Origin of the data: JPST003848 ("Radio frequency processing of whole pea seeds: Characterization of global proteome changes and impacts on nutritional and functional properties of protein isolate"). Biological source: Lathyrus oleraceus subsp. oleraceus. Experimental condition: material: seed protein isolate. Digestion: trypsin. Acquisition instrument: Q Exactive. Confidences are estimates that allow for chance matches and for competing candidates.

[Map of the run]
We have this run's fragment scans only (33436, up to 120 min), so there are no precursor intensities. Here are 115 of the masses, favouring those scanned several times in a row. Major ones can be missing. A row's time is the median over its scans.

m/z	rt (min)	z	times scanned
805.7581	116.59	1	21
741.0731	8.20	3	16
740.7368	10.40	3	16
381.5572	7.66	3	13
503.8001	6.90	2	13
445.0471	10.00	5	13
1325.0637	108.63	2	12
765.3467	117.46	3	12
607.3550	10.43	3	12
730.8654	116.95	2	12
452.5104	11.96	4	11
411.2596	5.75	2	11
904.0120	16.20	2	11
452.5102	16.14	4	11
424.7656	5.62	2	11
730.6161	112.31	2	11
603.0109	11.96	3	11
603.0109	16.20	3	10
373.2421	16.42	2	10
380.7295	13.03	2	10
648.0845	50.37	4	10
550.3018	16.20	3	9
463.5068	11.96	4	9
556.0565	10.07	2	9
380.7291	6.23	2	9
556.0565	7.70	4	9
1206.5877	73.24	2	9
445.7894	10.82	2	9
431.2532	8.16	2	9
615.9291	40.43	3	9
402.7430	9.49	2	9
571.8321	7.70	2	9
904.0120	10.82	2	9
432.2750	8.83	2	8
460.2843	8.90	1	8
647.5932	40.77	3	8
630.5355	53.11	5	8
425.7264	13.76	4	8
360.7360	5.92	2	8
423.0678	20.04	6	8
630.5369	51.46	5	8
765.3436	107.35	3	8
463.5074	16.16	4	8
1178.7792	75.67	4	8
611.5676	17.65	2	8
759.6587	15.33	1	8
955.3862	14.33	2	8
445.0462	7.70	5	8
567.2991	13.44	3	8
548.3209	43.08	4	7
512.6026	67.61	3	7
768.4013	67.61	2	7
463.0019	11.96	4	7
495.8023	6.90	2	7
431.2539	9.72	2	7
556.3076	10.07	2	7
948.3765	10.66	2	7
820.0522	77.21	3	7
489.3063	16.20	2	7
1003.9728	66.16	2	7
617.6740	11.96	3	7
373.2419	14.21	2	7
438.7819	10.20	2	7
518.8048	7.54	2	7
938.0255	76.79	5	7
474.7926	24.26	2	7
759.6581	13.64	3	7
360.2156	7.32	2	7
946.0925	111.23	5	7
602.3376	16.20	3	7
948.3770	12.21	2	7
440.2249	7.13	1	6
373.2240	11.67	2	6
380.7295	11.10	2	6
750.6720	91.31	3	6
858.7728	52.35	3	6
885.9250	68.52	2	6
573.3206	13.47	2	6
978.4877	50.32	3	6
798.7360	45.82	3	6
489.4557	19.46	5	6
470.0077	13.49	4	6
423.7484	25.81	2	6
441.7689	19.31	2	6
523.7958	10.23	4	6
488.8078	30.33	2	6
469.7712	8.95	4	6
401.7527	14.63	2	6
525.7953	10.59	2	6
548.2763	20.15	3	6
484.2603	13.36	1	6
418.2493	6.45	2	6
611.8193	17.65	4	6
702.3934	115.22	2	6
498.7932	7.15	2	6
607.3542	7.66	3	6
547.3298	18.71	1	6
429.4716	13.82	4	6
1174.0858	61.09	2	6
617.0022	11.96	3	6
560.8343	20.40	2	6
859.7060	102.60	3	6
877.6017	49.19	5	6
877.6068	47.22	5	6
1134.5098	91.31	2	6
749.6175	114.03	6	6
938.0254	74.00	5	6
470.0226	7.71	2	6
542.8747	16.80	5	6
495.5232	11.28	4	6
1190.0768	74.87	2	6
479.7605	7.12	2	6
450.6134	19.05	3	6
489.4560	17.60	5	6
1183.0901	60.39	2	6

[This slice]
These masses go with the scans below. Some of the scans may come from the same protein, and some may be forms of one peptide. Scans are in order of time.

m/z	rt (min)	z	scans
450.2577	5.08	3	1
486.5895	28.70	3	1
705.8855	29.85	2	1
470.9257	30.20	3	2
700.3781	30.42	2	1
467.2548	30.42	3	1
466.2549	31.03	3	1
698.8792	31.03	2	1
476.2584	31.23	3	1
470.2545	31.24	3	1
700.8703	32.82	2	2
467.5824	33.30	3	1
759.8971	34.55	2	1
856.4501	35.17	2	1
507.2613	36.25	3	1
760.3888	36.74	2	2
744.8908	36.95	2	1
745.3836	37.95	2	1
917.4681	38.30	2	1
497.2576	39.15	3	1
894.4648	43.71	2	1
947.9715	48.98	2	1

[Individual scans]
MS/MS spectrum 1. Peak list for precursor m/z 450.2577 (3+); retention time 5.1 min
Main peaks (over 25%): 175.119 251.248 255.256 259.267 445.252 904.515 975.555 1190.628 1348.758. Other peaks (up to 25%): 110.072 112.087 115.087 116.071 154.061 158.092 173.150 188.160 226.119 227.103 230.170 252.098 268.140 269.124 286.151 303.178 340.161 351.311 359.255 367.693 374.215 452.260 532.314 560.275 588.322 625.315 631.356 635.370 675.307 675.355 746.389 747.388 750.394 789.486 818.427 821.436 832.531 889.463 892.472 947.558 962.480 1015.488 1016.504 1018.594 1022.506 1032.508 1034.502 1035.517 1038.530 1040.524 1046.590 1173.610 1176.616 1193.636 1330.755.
Fragment ions: 112.087 imm. R-NH3, 158.092 y1-NH3, 175.119 y1, 230.170 intact tag, 286.151 y2-NH3, 303.178 y2, 374.215 y3, 445.252 y4, 560.275 y5, 588.322 K[TMT6plex]DD internal, 675.307 y6, 789.486 b3, 904.515 b4, 947.558 a5, 975.555 b5, 1018.594 a6, 1046.590 b6, 1348.758 prec
First choice: [TMT6plex]-SK[TMT6plex]DDAAQR (99%)

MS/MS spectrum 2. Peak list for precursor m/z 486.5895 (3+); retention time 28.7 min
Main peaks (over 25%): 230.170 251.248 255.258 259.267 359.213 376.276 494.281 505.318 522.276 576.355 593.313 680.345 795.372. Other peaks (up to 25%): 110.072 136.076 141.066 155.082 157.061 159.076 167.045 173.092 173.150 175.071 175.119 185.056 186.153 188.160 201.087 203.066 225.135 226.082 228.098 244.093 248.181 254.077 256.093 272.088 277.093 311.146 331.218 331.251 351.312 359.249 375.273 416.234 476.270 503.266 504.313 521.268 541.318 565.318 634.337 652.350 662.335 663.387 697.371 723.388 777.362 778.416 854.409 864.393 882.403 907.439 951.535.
Fragment ions: 136.076 imm. Y, 141.066 AS-H2O internal, 159.076 AS internal, 173.092 AE-CO internal, 175.071 SD-CO internal, 185.056 SD-H2O internal, 201.087 AE internal, 203.066 SD internal, 230.170 intact tag, 331.218 a1, 359.213 b1, 359.249 y1-NH3, 376.276 y1, 494.281 a2, 505.318 y2, 522.276 b2, 565.318 a3, 576.355 y3, 593.313 b3, 652.350 a4, 662.335 b4-H2O, 663.387 y4, 680.345 b4, 777.362 b5-H2O, 778.416 y5, 795.372 b5, 854.409 a6, 864.393 b6-H2O, 882.403 b6
First choice: [TMT6plex]-EYASDSAEK[TMT6plex] (99%)

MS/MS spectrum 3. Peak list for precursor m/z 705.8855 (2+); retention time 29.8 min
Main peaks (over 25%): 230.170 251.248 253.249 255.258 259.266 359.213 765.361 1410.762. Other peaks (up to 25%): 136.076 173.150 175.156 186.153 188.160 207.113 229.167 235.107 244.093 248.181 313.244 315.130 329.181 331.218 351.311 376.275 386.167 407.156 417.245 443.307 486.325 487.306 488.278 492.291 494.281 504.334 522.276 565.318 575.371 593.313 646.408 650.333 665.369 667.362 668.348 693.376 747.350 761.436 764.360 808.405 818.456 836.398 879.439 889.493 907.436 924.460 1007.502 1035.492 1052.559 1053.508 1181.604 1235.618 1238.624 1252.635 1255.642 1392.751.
Fragment ions: 136.076 imm. Y, 230.170 intact tag, 244.093 AGD internal, 315.130 AGDA internal, 331.218 a1, 359.213 b1, 376.275 y1, 386.167 DAAQ internal, 407.156 YAGD internal, 486.325 y2-H2O, 487.306 y2-NH3, 494.281 a2, 504.334 y2, 522.276 b2, 565.318 a3, 575.371 y3, 593.313 b3, 646.408 y4, 650.333 b4, 747.350 b5-H2O, 761.436 y5, 765.361 b5, 808.405 a6, 818.456 y6, 836.398 b6, 879.439 a7, 889.493 y7, 907.436 b7, 1007.502 a8, 1035.492 b8, 1052.559 y8, 1410.762 prec
First choice: [TMT6plex]-EYAGDAAQK[TMT6plex] (99%)

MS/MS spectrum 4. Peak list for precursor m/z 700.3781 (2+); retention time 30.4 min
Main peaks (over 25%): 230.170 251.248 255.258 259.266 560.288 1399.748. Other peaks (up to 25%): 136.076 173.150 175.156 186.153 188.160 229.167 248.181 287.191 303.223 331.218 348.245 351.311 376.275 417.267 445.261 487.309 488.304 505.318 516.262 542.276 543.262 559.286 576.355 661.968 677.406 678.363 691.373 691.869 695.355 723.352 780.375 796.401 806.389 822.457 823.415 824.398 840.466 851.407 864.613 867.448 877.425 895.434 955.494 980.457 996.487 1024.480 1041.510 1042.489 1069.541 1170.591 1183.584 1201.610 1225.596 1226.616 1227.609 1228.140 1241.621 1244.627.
Fragment ions: 136.076 imm. Y, 230.170 intact tag, 303.223 a1, 331.218 b1, 376.275 y1, 417.267 a2, 445.261 b2, 487.309 y2-H2O, 505.318 y2, 542.276 b3-H2O, 543.262 b3-NH3, 560.288 b3, 576.355 y3, 677.406 y4, 691.373 prec-H2O²⁺, 691.869 prec-NH3²⁺, 695.355 a4, 723.352 b4, 796.401 a5, 806.389 b5-H2O, 822.457 y5-H2O, 824.398 b5, 840.466 y5, 877.425 b6-H2O, 895.434 b6, 955.494 y6, 996.487 a7, 1024.480 b7, 1069.541 y7, 1399.748 prec
First choice: [TMT6plex]-TNDYTAEK[TMT6plex] (99%)

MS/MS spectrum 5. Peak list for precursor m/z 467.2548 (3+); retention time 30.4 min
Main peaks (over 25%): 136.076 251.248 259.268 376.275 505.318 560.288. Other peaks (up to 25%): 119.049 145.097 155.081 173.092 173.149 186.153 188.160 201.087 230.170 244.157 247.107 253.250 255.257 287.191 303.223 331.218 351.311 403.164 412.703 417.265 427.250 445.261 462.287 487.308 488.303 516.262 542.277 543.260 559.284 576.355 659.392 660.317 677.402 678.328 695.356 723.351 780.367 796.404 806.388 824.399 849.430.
Same neutral mass as scan 4, at another charge and at about the same time. The peaks in common include scan 4's b2, b3, b4, b5, y1, y2, y3 and y4.
Fragment ions: 136.076 imm. Y, 145.097 TA-CO internal, 155.081 TA-H2O internal, 173.092 TA internal, 201.087 AE internal, 230.170 intact tag, 244.157 y2-H2O²⁺, 303.223 a1, 331.218 b1, 376.275 y1, 417.265 a2, 427.250 b2-H2O, 445.261 b2, 487.308 y2-H2O, 505.318 y2, 542.277 b3-H2O, 543.260 b3-NH3, 560.288 b3, 576.355 y3, 659.392 y4-H2O, 677.402 y4, 695.356 a4, 723.351 b4, 796.404 a5, 806.388 b5-H2O, 824.399 b5
First choice: [TMT6plex]-TNDYTAEK[TMT6plex] (99%)

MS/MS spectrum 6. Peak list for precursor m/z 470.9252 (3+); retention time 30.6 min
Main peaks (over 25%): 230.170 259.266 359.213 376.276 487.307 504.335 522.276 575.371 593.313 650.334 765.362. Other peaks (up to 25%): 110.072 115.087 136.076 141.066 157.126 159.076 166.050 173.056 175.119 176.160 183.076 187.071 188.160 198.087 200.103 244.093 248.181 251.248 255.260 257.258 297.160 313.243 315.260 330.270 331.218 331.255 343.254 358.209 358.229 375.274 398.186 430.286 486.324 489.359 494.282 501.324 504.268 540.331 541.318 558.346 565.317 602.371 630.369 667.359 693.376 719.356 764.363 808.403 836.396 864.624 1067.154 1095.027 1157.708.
Same neutral mass as scan 3, at another charge. Shared peaks include that scan's b2, b3, b4, b5, b6, y1, y2 and y3.
Fragment ions: 136.076 imm. Y, 159.076 DA-CO internal, 173.056 GD internal, 187.071 DA internal, 200.103 AQ internal, 230.170 intact tag, 244.093 AGD internal, 331.218 a1, 359.213 b1, 376.276 y1, 486.324 y2-H2O, 487.307 y2-NH3, 494.282 a2, 504.268 b2-H2O, 504.335 y2, 522.276 b2, 558.346 y3-NH3, 565.317 a3, 575.371 y3, 593.313 b3, 650.334 b4, 765.362 b5, 808.403 a6, 836.396 b6
First choice: [TMT6plex]-EYAGDAAQK[TMT6plex] (99%)

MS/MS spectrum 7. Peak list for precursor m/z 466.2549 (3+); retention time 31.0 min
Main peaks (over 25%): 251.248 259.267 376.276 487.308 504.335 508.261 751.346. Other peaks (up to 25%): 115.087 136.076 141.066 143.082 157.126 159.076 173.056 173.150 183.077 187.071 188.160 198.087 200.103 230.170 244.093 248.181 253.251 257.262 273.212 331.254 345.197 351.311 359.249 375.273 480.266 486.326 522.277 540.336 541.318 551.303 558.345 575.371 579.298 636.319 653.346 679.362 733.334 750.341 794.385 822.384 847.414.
Fragment ions: 115.087 AA-CO internal, 136.076 imm. Y, 143.082 AA internal, 159.076 DA-CO internal, 173.056 GD internal, 187.071 DA internal, 200.103 AQ internal, 230.170 intact tag, 244.093 AGD internal, 345.197 b1, 359.249 y1-NH3, 376.276 y1, 480.266 a2, 486.326 y2-H2O, 487.308 y2-NH3, 504.335 y2, 508.261 b2, 551.303 a3, 558.345 y3-NH3, 575.371 y3, 579.298 b3, 636.319 b4, 733.334 b5-H2O, 751.346 b5, 794.385 a6, 822.384 b6
First choice: [TMT6plex]-DYAGDAAQK[TMT6plex] (99%)

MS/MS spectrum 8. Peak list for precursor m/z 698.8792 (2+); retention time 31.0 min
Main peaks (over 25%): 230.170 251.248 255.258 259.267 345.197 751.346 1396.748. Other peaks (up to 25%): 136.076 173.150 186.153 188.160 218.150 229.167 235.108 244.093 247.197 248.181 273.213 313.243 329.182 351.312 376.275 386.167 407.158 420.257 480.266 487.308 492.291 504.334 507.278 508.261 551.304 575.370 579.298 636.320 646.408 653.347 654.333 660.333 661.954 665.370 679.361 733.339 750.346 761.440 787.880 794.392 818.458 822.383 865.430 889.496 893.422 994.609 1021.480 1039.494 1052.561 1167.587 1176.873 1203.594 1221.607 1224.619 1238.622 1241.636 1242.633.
The same neutral mass as scan 7, in a different charge state and at about the same time. Recurring here: scan 7's b2, b3, b4, b5, b6, y1, y2 and y3.
Fragment ions: 136.076 imm. Y, 230.170 intact tag, 235.108 YA internal, 244.093 AGD internal, 345.197 b1, 376.275 y1, 386.167 DAAQ internal, 407.158 YAGD internal, 480.266 a2, 487.308 y2-NH3, 504.334 y2, 508.261 b2, 551.304 a3, 575.370 y3, 579.298 b3, 636.320 b4, 646.408 y4, 733.339 b5-H2O, 751.346 b5, 761.440 y5, 794.392 a6, 818.458 y6, 822.383 b6, 865.430 a7, 889.496 y7, 893.422 b7, 1021.480 b8, 1052.561 y8, 1396.748 prec
First choice: [TMT6plex]-DYAGDAAQK[TMT6plex] (99%)

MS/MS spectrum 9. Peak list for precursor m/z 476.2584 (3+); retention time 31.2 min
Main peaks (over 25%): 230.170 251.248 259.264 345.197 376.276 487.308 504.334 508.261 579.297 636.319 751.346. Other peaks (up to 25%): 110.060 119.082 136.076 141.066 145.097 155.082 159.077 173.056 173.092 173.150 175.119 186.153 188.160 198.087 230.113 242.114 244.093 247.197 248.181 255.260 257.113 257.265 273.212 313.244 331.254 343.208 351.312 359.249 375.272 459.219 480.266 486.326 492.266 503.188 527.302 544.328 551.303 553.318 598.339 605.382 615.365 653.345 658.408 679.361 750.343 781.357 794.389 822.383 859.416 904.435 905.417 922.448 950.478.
Fragment ions: 136.076 imm. Y, 145.097 AT-CO internal, 155.082 AT-H2O internal, 173.056 GD internal, 173.092 AT internal, 230.113 TQ internal, 230.170 intact tag, 244.093 AGD internal, 345.197 b1, 359.249 y1-NH3, 376.276 y1, 480.266 a2, 486.326 y2-H2O, 487.308 y2-NH3, 504.334 y2, 508.261 b2, 551.303 a3, 579.297 b3, 605.382 y3, 636.319 b4, 658.408 y4-H2O, 751.346 b5, 794.389 a6, 822.383 b6, 905.417 b7-H2O
First choice: [TMT6plex]-DYAGDATQK[TMT6plex] (99%)

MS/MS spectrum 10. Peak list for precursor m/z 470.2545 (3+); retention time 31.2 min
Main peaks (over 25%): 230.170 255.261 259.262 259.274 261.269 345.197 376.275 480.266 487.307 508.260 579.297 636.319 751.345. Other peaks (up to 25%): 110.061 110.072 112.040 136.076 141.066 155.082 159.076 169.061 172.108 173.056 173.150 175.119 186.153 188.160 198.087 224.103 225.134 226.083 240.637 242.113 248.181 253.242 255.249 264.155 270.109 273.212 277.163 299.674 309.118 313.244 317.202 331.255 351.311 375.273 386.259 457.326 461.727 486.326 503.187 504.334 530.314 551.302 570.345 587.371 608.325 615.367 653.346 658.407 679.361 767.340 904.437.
Against scan 9, the neutral mass is about 18.01 Da lighter. The peaks in common include that scan's b1, b2, b3, b4, b5, y1 and y2. Shifted by that mass: scan 9's y3 to 587.371.
Fragment ions: 136.076 imm. Y, 155.082 AT[Dehydrated] internal, 173.056 GD internal, 230.170 intact tag, 270.109 DAT[Dehydrated] internal, 317.202 a1, 345.197 b1, 376.275 y1, 480.266 a2, 486.326 y2-H2O, 487.307 y2-NH3, 504.334 y2, 508.260 b2, 551.302 a3, 570.345 y3-NH3, 579.297 b3, 587.371 y3, 608.325 a4, 636.319 b4, 658.407 y4, 751.345 b5
First choice: [TMT6plex]-DYAGDAT[Dehydrated]QK[TMT6plex] (90%)

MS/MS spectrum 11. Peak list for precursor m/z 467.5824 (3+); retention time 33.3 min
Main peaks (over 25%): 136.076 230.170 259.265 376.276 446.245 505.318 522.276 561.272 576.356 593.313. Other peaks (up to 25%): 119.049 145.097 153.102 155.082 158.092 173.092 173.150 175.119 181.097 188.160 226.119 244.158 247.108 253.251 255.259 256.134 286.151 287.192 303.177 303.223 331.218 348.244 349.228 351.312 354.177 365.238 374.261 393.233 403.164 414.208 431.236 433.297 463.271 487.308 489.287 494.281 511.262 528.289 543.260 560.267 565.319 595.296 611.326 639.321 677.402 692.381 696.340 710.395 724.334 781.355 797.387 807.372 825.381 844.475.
Compared with scan 5, the neutral mass is about 0.98 Da heavier. Shared peaks include scan 5's b1, y1, y2, y3 and y4. Moved by the same mass: scan 5's b2 to 446.245, b3 to 561.272, b4 to 724.334, b5 to 825.381.
Fragment ions: 136.076 imm. Y, 145.097 TA-CO internal, 155.082 TA-H2O internal, 173.092 TA internal, 230.170 intact tag, 244.158 y2-H2O²⁺, 303.223 a1, 331.218 b1, 376.276 y1, 446.245 b2, 487.308 y2-H2O, 505.318 y2, 543.260 b3-H2O, 561.272 b3, 576.356 y3, 677.402 y4, 696.340 a4, 724.334 b4, 797.387 a5, 807.372 b5-H2O, 825.381 b5
First choice: [TMT6plex]-TN[Deamidated]DYTAEK[TMT6plex] (99%)

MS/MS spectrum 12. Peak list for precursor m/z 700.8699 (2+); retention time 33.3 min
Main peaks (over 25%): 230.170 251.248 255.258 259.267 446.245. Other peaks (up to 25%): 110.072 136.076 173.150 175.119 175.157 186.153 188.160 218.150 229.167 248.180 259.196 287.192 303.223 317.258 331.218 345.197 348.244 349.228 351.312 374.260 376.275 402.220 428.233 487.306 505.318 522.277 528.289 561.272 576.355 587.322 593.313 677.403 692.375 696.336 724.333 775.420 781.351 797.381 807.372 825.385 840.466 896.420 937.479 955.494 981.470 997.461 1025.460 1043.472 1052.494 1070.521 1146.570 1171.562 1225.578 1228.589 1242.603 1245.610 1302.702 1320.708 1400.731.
The same neutral mass as scan 11, at another charge and at about the same time. Shared peaks include that scan's b2, b3, b4, b5, y1, y2, y3 and y4.
Fragment ions: 136.076 imm. Y, 230.170 intact tag, 303.223 a1, 331.218 b1, 376.275 y1, 428.233 b2-H2O, 446.245 b2, 487.306 y2-H2O, 505.318 y2, 561.272 b3, 576.355 y3, 677.403 y4, 696.336 a4, 724.333 b4, 807.372 b5-H2O, 825.385 b5, 840.466 y5, 896.420 b6, 937.479 y6-H2O, 955.494 y6, 997.461 a7, 1025.460 b7, 1070.521 y7, 1400.731 prec
First choice: [TMT6plex]-TN[Deamidated]DYTAEK[TMT6plex] (99%)

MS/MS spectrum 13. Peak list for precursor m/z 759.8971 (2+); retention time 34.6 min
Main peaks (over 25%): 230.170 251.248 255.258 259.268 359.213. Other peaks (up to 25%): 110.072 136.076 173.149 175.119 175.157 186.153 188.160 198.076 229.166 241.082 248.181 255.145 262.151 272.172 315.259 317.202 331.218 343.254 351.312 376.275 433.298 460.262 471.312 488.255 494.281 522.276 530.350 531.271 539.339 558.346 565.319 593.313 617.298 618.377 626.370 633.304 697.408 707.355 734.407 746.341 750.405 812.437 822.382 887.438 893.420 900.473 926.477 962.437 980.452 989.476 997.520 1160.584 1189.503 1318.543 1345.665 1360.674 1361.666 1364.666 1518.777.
Fragment ions: 136.076 imm. Y, 230.170 intact tag, 331.218 a1, 359.213 b1, 376.275 y1, 494.281 a2, 522.276 b2, 539.339 y2, 565.319 a3, 593.313 b3, 626.370 y3, 697.408 y4, 707.355 b4, 812.437 y5, 822.382 b5, 893.420 b6, 926.477 y6, 962.437 b7-H2O, 980.452 b7, 997.520 y7, 1160.584 y8, 1518.777 prec
First choice: [TMT6plex]-EYANDASYK[TMT6plex] (99%)

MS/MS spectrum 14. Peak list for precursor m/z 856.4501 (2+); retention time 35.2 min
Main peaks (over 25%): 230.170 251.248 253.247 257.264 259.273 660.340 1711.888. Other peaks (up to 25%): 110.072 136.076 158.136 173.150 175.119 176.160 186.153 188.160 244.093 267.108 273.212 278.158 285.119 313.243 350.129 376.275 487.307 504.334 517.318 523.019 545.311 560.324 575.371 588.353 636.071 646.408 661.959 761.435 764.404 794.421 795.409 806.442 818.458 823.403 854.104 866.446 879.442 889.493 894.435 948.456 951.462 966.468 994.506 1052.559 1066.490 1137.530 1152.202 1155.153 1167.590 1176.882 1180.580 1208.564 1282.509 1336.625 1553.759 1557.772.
Against scan 8, this peptide measures about 315.14 Da heavier. The peaks in common include scan 8's y1, y2, y3, y4, y5, y6, y7 and y8. Moved by the same mass: scan 8's b1 to 660.340 (b3 here), b2 to 823.403 (b4 here), b3 to 894.435 (b5 here), b4 to 951.462 (b6 here), b5 to 1066.490 (b7 here).
Fragment ions: 136.076 imm. Y, 230.170 intact tag, 244.093 AGD internal, 376.275 y1, 487.307 y2-NH3, 504.334 y2, 517.318 a2, 545.311 b2, 575.371 y3, 646.408 y4, 660.340 b3, 761.435 y5, 795.409 a4, 818.458 y6, 823.403 b4, 866.446 a5, 889.493 y7, 894.435 b5, 951.462 b6, 1052.559 y8, 1066.490 b7, 1137.530 b8, 1167.590 y9, 1208.564 b9, 1336.625 b10, 1711.888 prec
First choice: [TMT6plex]-SK[Succinyl]DYAGDAAQK[TMT6plex] (90%)

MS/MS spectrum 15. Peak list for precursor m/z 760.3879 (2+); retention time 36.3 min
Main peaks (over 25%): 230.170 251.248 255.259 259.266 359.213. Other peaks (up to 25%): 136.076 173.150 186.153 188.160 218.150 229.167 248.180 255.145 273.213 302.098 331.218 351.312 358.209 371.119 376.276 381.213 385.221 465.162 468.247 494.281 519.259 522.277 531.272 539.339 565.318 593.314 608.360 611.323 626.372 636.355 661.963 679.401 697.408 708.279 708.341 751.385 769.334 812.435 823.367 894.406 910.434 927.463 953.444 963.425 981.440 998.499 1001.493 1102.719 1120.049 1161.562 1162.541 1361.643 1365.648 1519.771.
Against scan 13, the neutral mass is about 0.98 Da heavier. The peaks in common include scan 13's b1, b2, b3, y1, y2, y3, y4 and y5. Moved by the same mass: scan 13's b4 to 708.341, b5 to 823.367, b6 to 894.406, b7 to 981.440, y6 to 927.463.
Fragment ions: 136.076 imm. Y, 230.170 intact tag, 302.098 AN[Deamidated]D internal, 331.218 a1, 359.213 b1, 376.276 y1, 465.162 YAN[Deamidated]D internal, 494.281 a2, 522.277 b2, 539.339 y2, 565.318 a3, 593.314 b3, 608.360 y3-H2O, 626.372 y3, 679.401 y4-H2O, 697.408 y4, 708.341 b4, 751.385 prec-H2O²⁺, 812.435 y5, 823.367 b5, 894.406 b6, 910.434 y6-NH3, 927.463 y6, 953.444 a7, 963.425 b7-H2O, 981.440 b7, 998.499 y7, 1161.562 y8, 1519.771 prec
First choice: [TMT6plex]-EYAN[Deamidated]DASYK[TMT6plex] (99%)

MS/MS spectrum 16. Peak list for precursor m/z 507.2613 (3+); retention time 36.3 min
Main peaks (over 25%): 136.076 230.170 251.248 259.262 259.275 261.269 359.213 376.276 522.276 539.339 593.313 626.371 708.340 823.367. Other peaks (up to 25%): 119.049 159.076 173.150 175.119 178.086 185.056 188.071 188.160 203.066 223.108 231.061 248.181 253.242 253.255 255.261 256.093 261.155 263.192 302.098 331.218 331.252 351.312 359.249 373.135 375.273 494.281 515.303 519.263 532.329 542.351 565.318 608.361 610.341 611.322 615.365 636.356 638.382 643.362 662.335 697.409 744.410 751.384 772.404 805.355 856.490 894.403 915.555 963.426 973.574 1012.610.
The same neutral mass as scan 15, at another charge and at about the same time. The peaks in common include that scan's b3, b4, b5, b6, y1, y2, y3 and y4.
Fragment ions: 136.076 imm. Y, 159.076 AS internal, 203.066 N[Deamidated]D-CO internal, 230.170 intact tag, 231.061 N[Deamidated]D internal, 302.098 AN[Deamidated]D internal, 331.218 a1, 359.213 b1, 359.249 y1-NH3, 373.135 AN[Deamidated]DA internal, 376.276 y1, 494.281 a2, 522.276 b2, 539.339 y2, 565.318 a3, 593.313 b3, 608.361 y3-H2O, 626.371 y3, 697.409 y4, 708.340 b4, 805.355 b5-H2O, 823.367 b5, 894.403 b6, 963.426 b7-H2O
First choice: [TMT6plex]-EYAN[Deamidated]DASYK[TMT6plex] (99%)

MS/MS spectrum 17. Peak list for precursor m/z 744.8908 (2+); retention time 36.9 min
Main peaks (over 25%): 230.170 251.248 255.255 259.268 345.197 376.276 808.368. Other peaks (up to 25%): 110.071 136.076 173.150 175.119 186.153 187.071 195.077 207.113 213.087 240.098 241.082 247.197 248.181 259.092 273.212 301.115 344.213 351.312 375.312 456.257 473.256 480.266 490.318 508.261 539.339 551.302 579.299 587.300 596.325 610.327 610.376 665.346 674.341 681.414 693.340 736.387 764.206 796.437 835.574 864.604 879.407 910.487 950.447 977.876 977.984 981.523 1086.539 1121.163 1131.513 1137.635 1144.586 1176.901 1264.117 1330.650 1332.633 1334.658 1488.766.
Fragment ions: 136.076 imm. Y, 230.170 intact tag, 301.115 AND internal, 345.197 b1, 376.276 y1, 480.266 a2, 508.261 b2, 539.339 y2, 551.302 a3, 579.299 b3, 610.376 y3, 665.346 a4, 681.414 y4, 693.340 b4, 796.437 y5, 808.368 b5, 879.407 b6, 910.487 y6, 950.447 b7, 981.523 y7, 1144.586 y8, 1488.766 prec
First choice: [TMT6plex]-DYANDAAYK[TMT6plex] (99%)

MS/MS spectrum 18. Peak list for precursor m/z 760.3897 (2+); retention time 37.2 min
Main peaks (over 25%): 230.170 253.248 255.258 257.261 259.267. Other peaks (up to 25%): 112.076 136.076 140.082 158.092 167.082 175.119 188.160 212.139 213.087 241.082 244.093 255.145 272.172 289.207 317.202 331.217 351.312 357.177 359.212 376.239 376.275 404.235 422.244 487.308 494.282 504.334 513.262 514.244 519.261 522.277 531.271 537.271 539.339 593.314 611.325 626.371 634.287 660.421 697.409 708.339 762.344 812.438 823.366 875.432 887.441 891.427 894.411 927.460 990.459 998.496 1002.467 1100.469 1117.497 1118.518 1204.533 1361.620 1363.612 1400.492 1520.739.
The same neutral mass as scan 16, in a different charge state. Shared peaks include scan 16's b3, b4, b5, b6, y1, y2, y3 and y4.
Fragment ions: 136.076 imm. Y, 230.170 intact tag, 331.217 a1, 359.212 b1, 376.275 y1, 494.282 a2, 522.277 b2, 539.339 y2, 593.314 b3, 626.371 y3, 697.409 y4, 708.339 b4, 812.438 y5, 823.366 b5, 894.411 b6, 927.460 y6, 998.496 y7
First choice: [TMT6plex]-EYAN[Deamidated]DASYK[TMT6plex] (99%)

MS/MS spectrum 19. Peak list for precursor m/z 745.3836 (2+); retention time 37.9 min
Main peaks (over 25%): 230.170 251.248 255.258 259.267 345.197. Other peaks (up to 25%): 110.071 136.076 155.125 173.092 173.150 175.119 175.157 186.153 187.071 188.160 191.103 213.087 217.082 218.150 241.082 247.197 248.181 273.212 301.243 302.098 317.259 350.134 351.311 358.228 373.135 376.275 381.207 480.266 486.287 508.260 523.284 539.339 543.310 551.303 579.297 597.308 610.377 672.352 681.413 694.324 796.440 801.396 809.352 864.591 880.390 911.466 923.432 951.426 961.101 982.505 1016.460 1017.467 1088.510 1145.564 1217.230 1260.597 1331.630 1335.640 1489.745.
Compared with scan 17, the neutral mass is about 0.99 Da heavier. Shared peaks include that scan's b1, b2, b3, y1, y2, y3, y4 and y5. Moved by the same mass: that scan's b4 to 694.324, b5 to 809.352, b6 to 880.390, b7 to 951.426, y6 to 911.466.
Fragment ions: 136.076 imm. Y, 230.170 intact tag, 302.098 AN[Deamidated]D internal, 345.197 b1, 350.134 YAN[Deamidated] internal, 373.135 AN[Deamidated]DA internal, 376.275 y1, 480.266 a2, 508.260 b2, 539.339 y2, 551.303 a3, 579.297 b3, 610.377 y3, 681.413 y4, 694.324 b4, 796.440 y5, 809.352 b5, 880.390 b6, 911.466 y6, 923.432 a7, 951.426 b7, 982.505 y7, 1145.564 y8
First choice: [TMT6plex]-DYAN[Deamidated]DAAYK[TMT6plex] (99%)

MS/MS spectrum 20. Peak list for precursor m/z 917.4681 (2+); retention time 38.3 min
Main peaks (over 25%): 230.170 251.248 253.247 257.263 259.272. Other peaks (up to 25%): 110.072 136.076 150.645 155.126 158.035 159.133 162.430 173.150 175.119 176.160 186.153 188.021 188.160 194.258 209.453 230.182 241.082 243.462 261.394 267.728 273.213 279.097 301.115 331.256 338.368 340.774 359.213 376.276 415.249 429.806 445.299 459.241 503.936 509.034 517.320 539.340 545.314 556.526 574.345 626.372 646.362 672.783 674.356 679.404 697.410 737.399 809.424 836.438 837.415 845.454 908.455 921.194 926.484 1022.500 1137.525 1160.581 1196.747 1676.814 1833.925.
Relative to scan 13, this peptide measures about 315.14 Da heavier. Recurring here: scan 13's y1, y2, y3, y4, y6 and y8. Moved by the same mass: that scan's b1 to 674.356 (b3 here), b2 to 837.415 (b4 here), b3 to 908.455 (b5 here), b4 to 1022.500 (b6 here), b5 to 1137.525 (b7 here).
Fragment ions: 136.076 imm. Y, 230.170 intact tag, 301.115 AND internal, 376.276 y1, 517.320 a2, 539.340 y2, 545.314 b2, 626.372 y3, 646.362 a3, 674.356 b3, 679.404 y4-H2O, 697.410 y4, 809.424 a4, 837.415 b4, 908.455 b5, 926.484 y6, 1022.500 b6, 1137.525 b7, 1160.581 y8, 1833.925 prec
First choice: [TMT6plex]-SK[Succinyl]EYANDASYK[TMT6plex] (90%)

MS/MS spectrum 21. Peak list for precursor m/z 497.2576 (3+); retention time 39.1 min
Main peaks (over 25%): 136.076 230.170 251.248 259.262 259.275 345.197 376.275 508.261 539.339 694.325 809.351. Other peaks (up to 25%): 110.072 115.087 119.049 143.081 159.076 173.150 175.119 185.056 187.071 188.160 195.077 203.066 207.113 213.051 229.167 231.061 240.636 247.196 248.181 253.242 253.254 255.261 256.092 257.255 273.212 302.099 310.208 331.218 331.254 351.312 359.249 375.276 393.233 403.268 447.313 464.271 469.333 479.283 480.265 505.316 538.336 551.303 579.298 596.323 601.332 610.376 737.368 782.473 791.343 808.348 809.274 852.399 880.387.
The same neutral mass as scan 19, in a different charge state. Recurring here: that scan's b2, b3, b4, b5, b6, y1, y2 and y3.
Fragment ions: 115.087 AA-CO internal, 136.076 imm. Y, 143.081 AA internal, 159.076 AN[Deamidated]-CO internal, 187.071 AN[Deamidated] internal, 203.066 N[Deamidated]D-CO internal, 230.170 intact tag, 231.061 N[Deamidated]D internal, 302.099 AN[Deamidated]D internal, 345.197 b1, 359.249 y1-NH3, 376.275 y1, 480.265 a2, 508.261 b2, 539.339 y2, 551.303 a3, 579.298 b3, 610.376 y3, 694.325 b4, 791.343 b5-H2O, 809.351 b5, 852.399 a6, 880.387 b6
First choice: [TMT6plex]-DYAN[Deamidated]DAAYK[TMT6plex] (99%)

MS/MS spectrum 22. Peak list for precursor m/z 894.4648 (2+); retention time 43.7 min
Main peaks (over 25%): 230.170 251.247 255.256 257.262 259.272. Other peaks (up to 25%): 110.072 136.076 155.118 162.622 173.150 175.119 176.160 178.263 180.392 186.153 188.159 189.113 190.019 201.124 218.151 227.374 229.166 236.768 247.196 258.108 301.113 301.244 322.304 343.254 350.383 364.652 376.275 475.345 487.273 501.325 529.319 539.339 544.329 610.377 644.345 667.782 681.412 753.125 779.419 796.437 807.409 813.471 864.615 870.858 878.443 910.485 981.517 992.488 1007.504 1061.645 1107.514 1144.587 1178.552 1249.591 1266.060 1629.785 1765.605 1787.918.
Compared with scan 17, the neutral mass is about 299.15 Da heavier. Recurring here: scan 17's y1, y2, y3, y4, y5, y6, y7 and y8. Moved by the same mass: that scan's b1 to 644.345 (b3 here), b2 to 807.409 (b4 here), b3 to 878.443 (b5 here), b4 to 992.488 (b6 here), b5 to 1107.514 (b7 here).
Fragment ions: 136.076 imm. Y, 230.170 intact tag, 258.108 DAA internal, 301.113 AND internal, 376.275 y1, 501.325 a2, 529.319 b2, 539.339 y2, 610.377 y3, 644.345 b3, 681.412 y4, 779.419 y5-NH3, 796.437 y5, 807.409 b4, 878.443 b5, 910.485 y6, 981.517 y7, 992.488 b6, 1107.514 b7, 1144.587 y8, 1178.552 b8, 1249.591 b9, 1787.918 prec
First choice: [TMT6plex]-AK[Succinyl]DYANDAAYK[TMT6plex] (90%)

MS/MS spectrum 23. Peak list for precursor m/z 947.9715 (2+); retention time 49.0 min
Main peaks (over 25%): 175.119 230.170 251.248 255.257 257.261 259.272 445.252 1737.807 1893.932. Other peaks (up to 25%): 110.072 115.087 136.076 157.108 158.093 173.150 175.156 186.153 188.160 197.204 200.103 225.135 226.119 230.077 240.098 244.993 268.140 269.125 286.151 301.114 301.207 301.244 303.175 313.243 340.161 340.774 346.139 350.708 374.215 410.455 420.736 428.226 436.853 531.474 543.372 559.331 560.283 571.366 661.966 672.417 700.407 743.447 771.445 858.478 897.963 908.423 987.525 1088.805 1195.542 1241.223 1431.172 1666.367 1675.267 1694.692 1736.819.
Fragment ions: 136.076 imm. Y, 157.108 y1-H2O, 158.093 y1-NH3, 175.119 y1, 230.170 intact tag, 286.151 y2-NH3, 301.114 AND internal, 303.175 y2, 374.215 y3, 428.226 y4-NH3, 445.252 y4, 543.372 a2, 560.283 y5, 571.366 b2, 672.417 a3, 700.407 b3, 743.447 a4, 771.445 b4, 858.478 b5, 908.423 y8, 987.525 b6, 1195.542 y11
First choice: [TMT6plex]-IK[Succinyl]EASEYANDAAQR (90%)

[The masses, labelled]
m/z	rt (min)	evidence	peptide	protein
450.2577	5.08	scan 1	[TMT6plex]-SK[TMT6plex]DDAAQR	Uncharacterized protein (A0A9D5AKI1)
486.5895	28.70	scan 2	[TMT6plex]-EYASDSAEK[TMT6plex]	Uncharacterized protein (A0A9D5AKI1)
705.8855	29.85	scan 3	[TMT6plex]-EYAGDAAQK[TMT6plex]	Uncharacterized protein (A0A9D5AKI1)
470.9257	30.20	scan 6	[TMT6plex]-EYAGDAAQK[TMT6plex]	Uncharacterized protein (A0A9D5AKI1)
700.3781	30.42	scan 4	[TMT6plex]-TNDYTAEK[TMT6plex]	Uncharacterized protein (A0A9D5AKI1)
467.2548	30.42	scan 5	[TMT6plex]-TNDYTAEK[TMT6plex]	Uncharacterized protein (A0A9D5AKI1)
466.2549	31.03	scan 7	[TMT6plex]-DYAGDAAQK[TMT6plex]	Uncharacterized protein (A0A9D5AKI1)
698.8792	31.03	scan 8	[TMT6plex]-DYAGDAAQK[TMT6plex]	Uncharacterized protein (A0A9D5AKI1)
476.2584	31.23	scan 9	[TMT6plex]-DYAGDATQK[TMT6plex]	Uncharacterized protein (A0A9D5AKI1)
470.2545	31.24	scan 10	[TMT6plex]-DYAGDAT[Dehydrated]QK[TMT6plex]	Uncharacterized protein (A0A9D5AKI1)
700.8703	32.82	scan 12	[TMT6plex]-TN[Deamidated]DYTAEK[TMT6plex]	Uncharacterized protein (A0A9D5AKI1)
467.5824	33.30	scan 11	[TMT6plex]-TN[Deamidated]DYTAEK[TMT6plex]	Uncharacterized protein (A0A9D5AKI1)
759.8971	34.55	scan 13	[TMT6plex]-EYANDASYK[TMT6plex]	Uncharacterized protein (A0A9D5AKI1)
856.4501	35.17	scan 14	[TMT6plex]-SK[Succinyl]DYAGDAAQK[TMT6plex]	Uncharacterized protein (A0A9D5AKI1)
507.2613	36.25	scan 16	[TMT6plex]-EYAN[Deamidated]DASYK[TMT6plex]	Uncharacterized protein (A0A9D5AKI1)
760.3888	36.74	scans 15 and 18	[TMT6plex]-EYAN[Deamidated]DASYK[TMT6plex]	Uncharacterized protein (A0A9D5AKI1)
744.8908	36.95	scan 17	[TMT6plex]-DYANDAAYK[TMT6plex]	Uncharacterized protein (A0A9D5AKI1)
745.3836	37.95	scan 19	[TMT6plex]-DYAN[Deamidated]DAAYK[TMT6plex]	Uncharacterized protein (A0A9D5AKI1)
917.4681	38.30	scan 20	[TMT6plex]-SK[Succinyl]EYANDASYK[TMT6plex]	Uncharacterized protein (A0A9D5AKI1)
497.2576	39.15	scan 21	[TMT6plex]-DYAN[Deamidated]DAAYK[TMT6plex]	Uncharacterized protein (A0A9D5AKI1)
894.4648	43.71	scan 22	[TMT6plex]-AK[Succinyl]DYANDAAYK[TMT6plex]	Uncharacterized protein (A0A9D5AKI1)
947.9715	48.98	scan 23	[TMT6plex]-IK[Succinyl]EASEYANDAAQR	Uncharacterized protein (A0A9D5AKI1)

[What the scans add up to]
- Scans 1, 2, 3, 4, 5, 6, 7, 8, 9, 10, 11, 12, 13, 14, 15, 16, 17, 18, 19, 20, 21, 22 and 23: 12 peptides of Uncharacterized protein (KIW84_040763, A0A9D5AKI1). These scans cover residues 293-300, 303-311, 321-329, 332-340 and 359-413 of its 460 residues.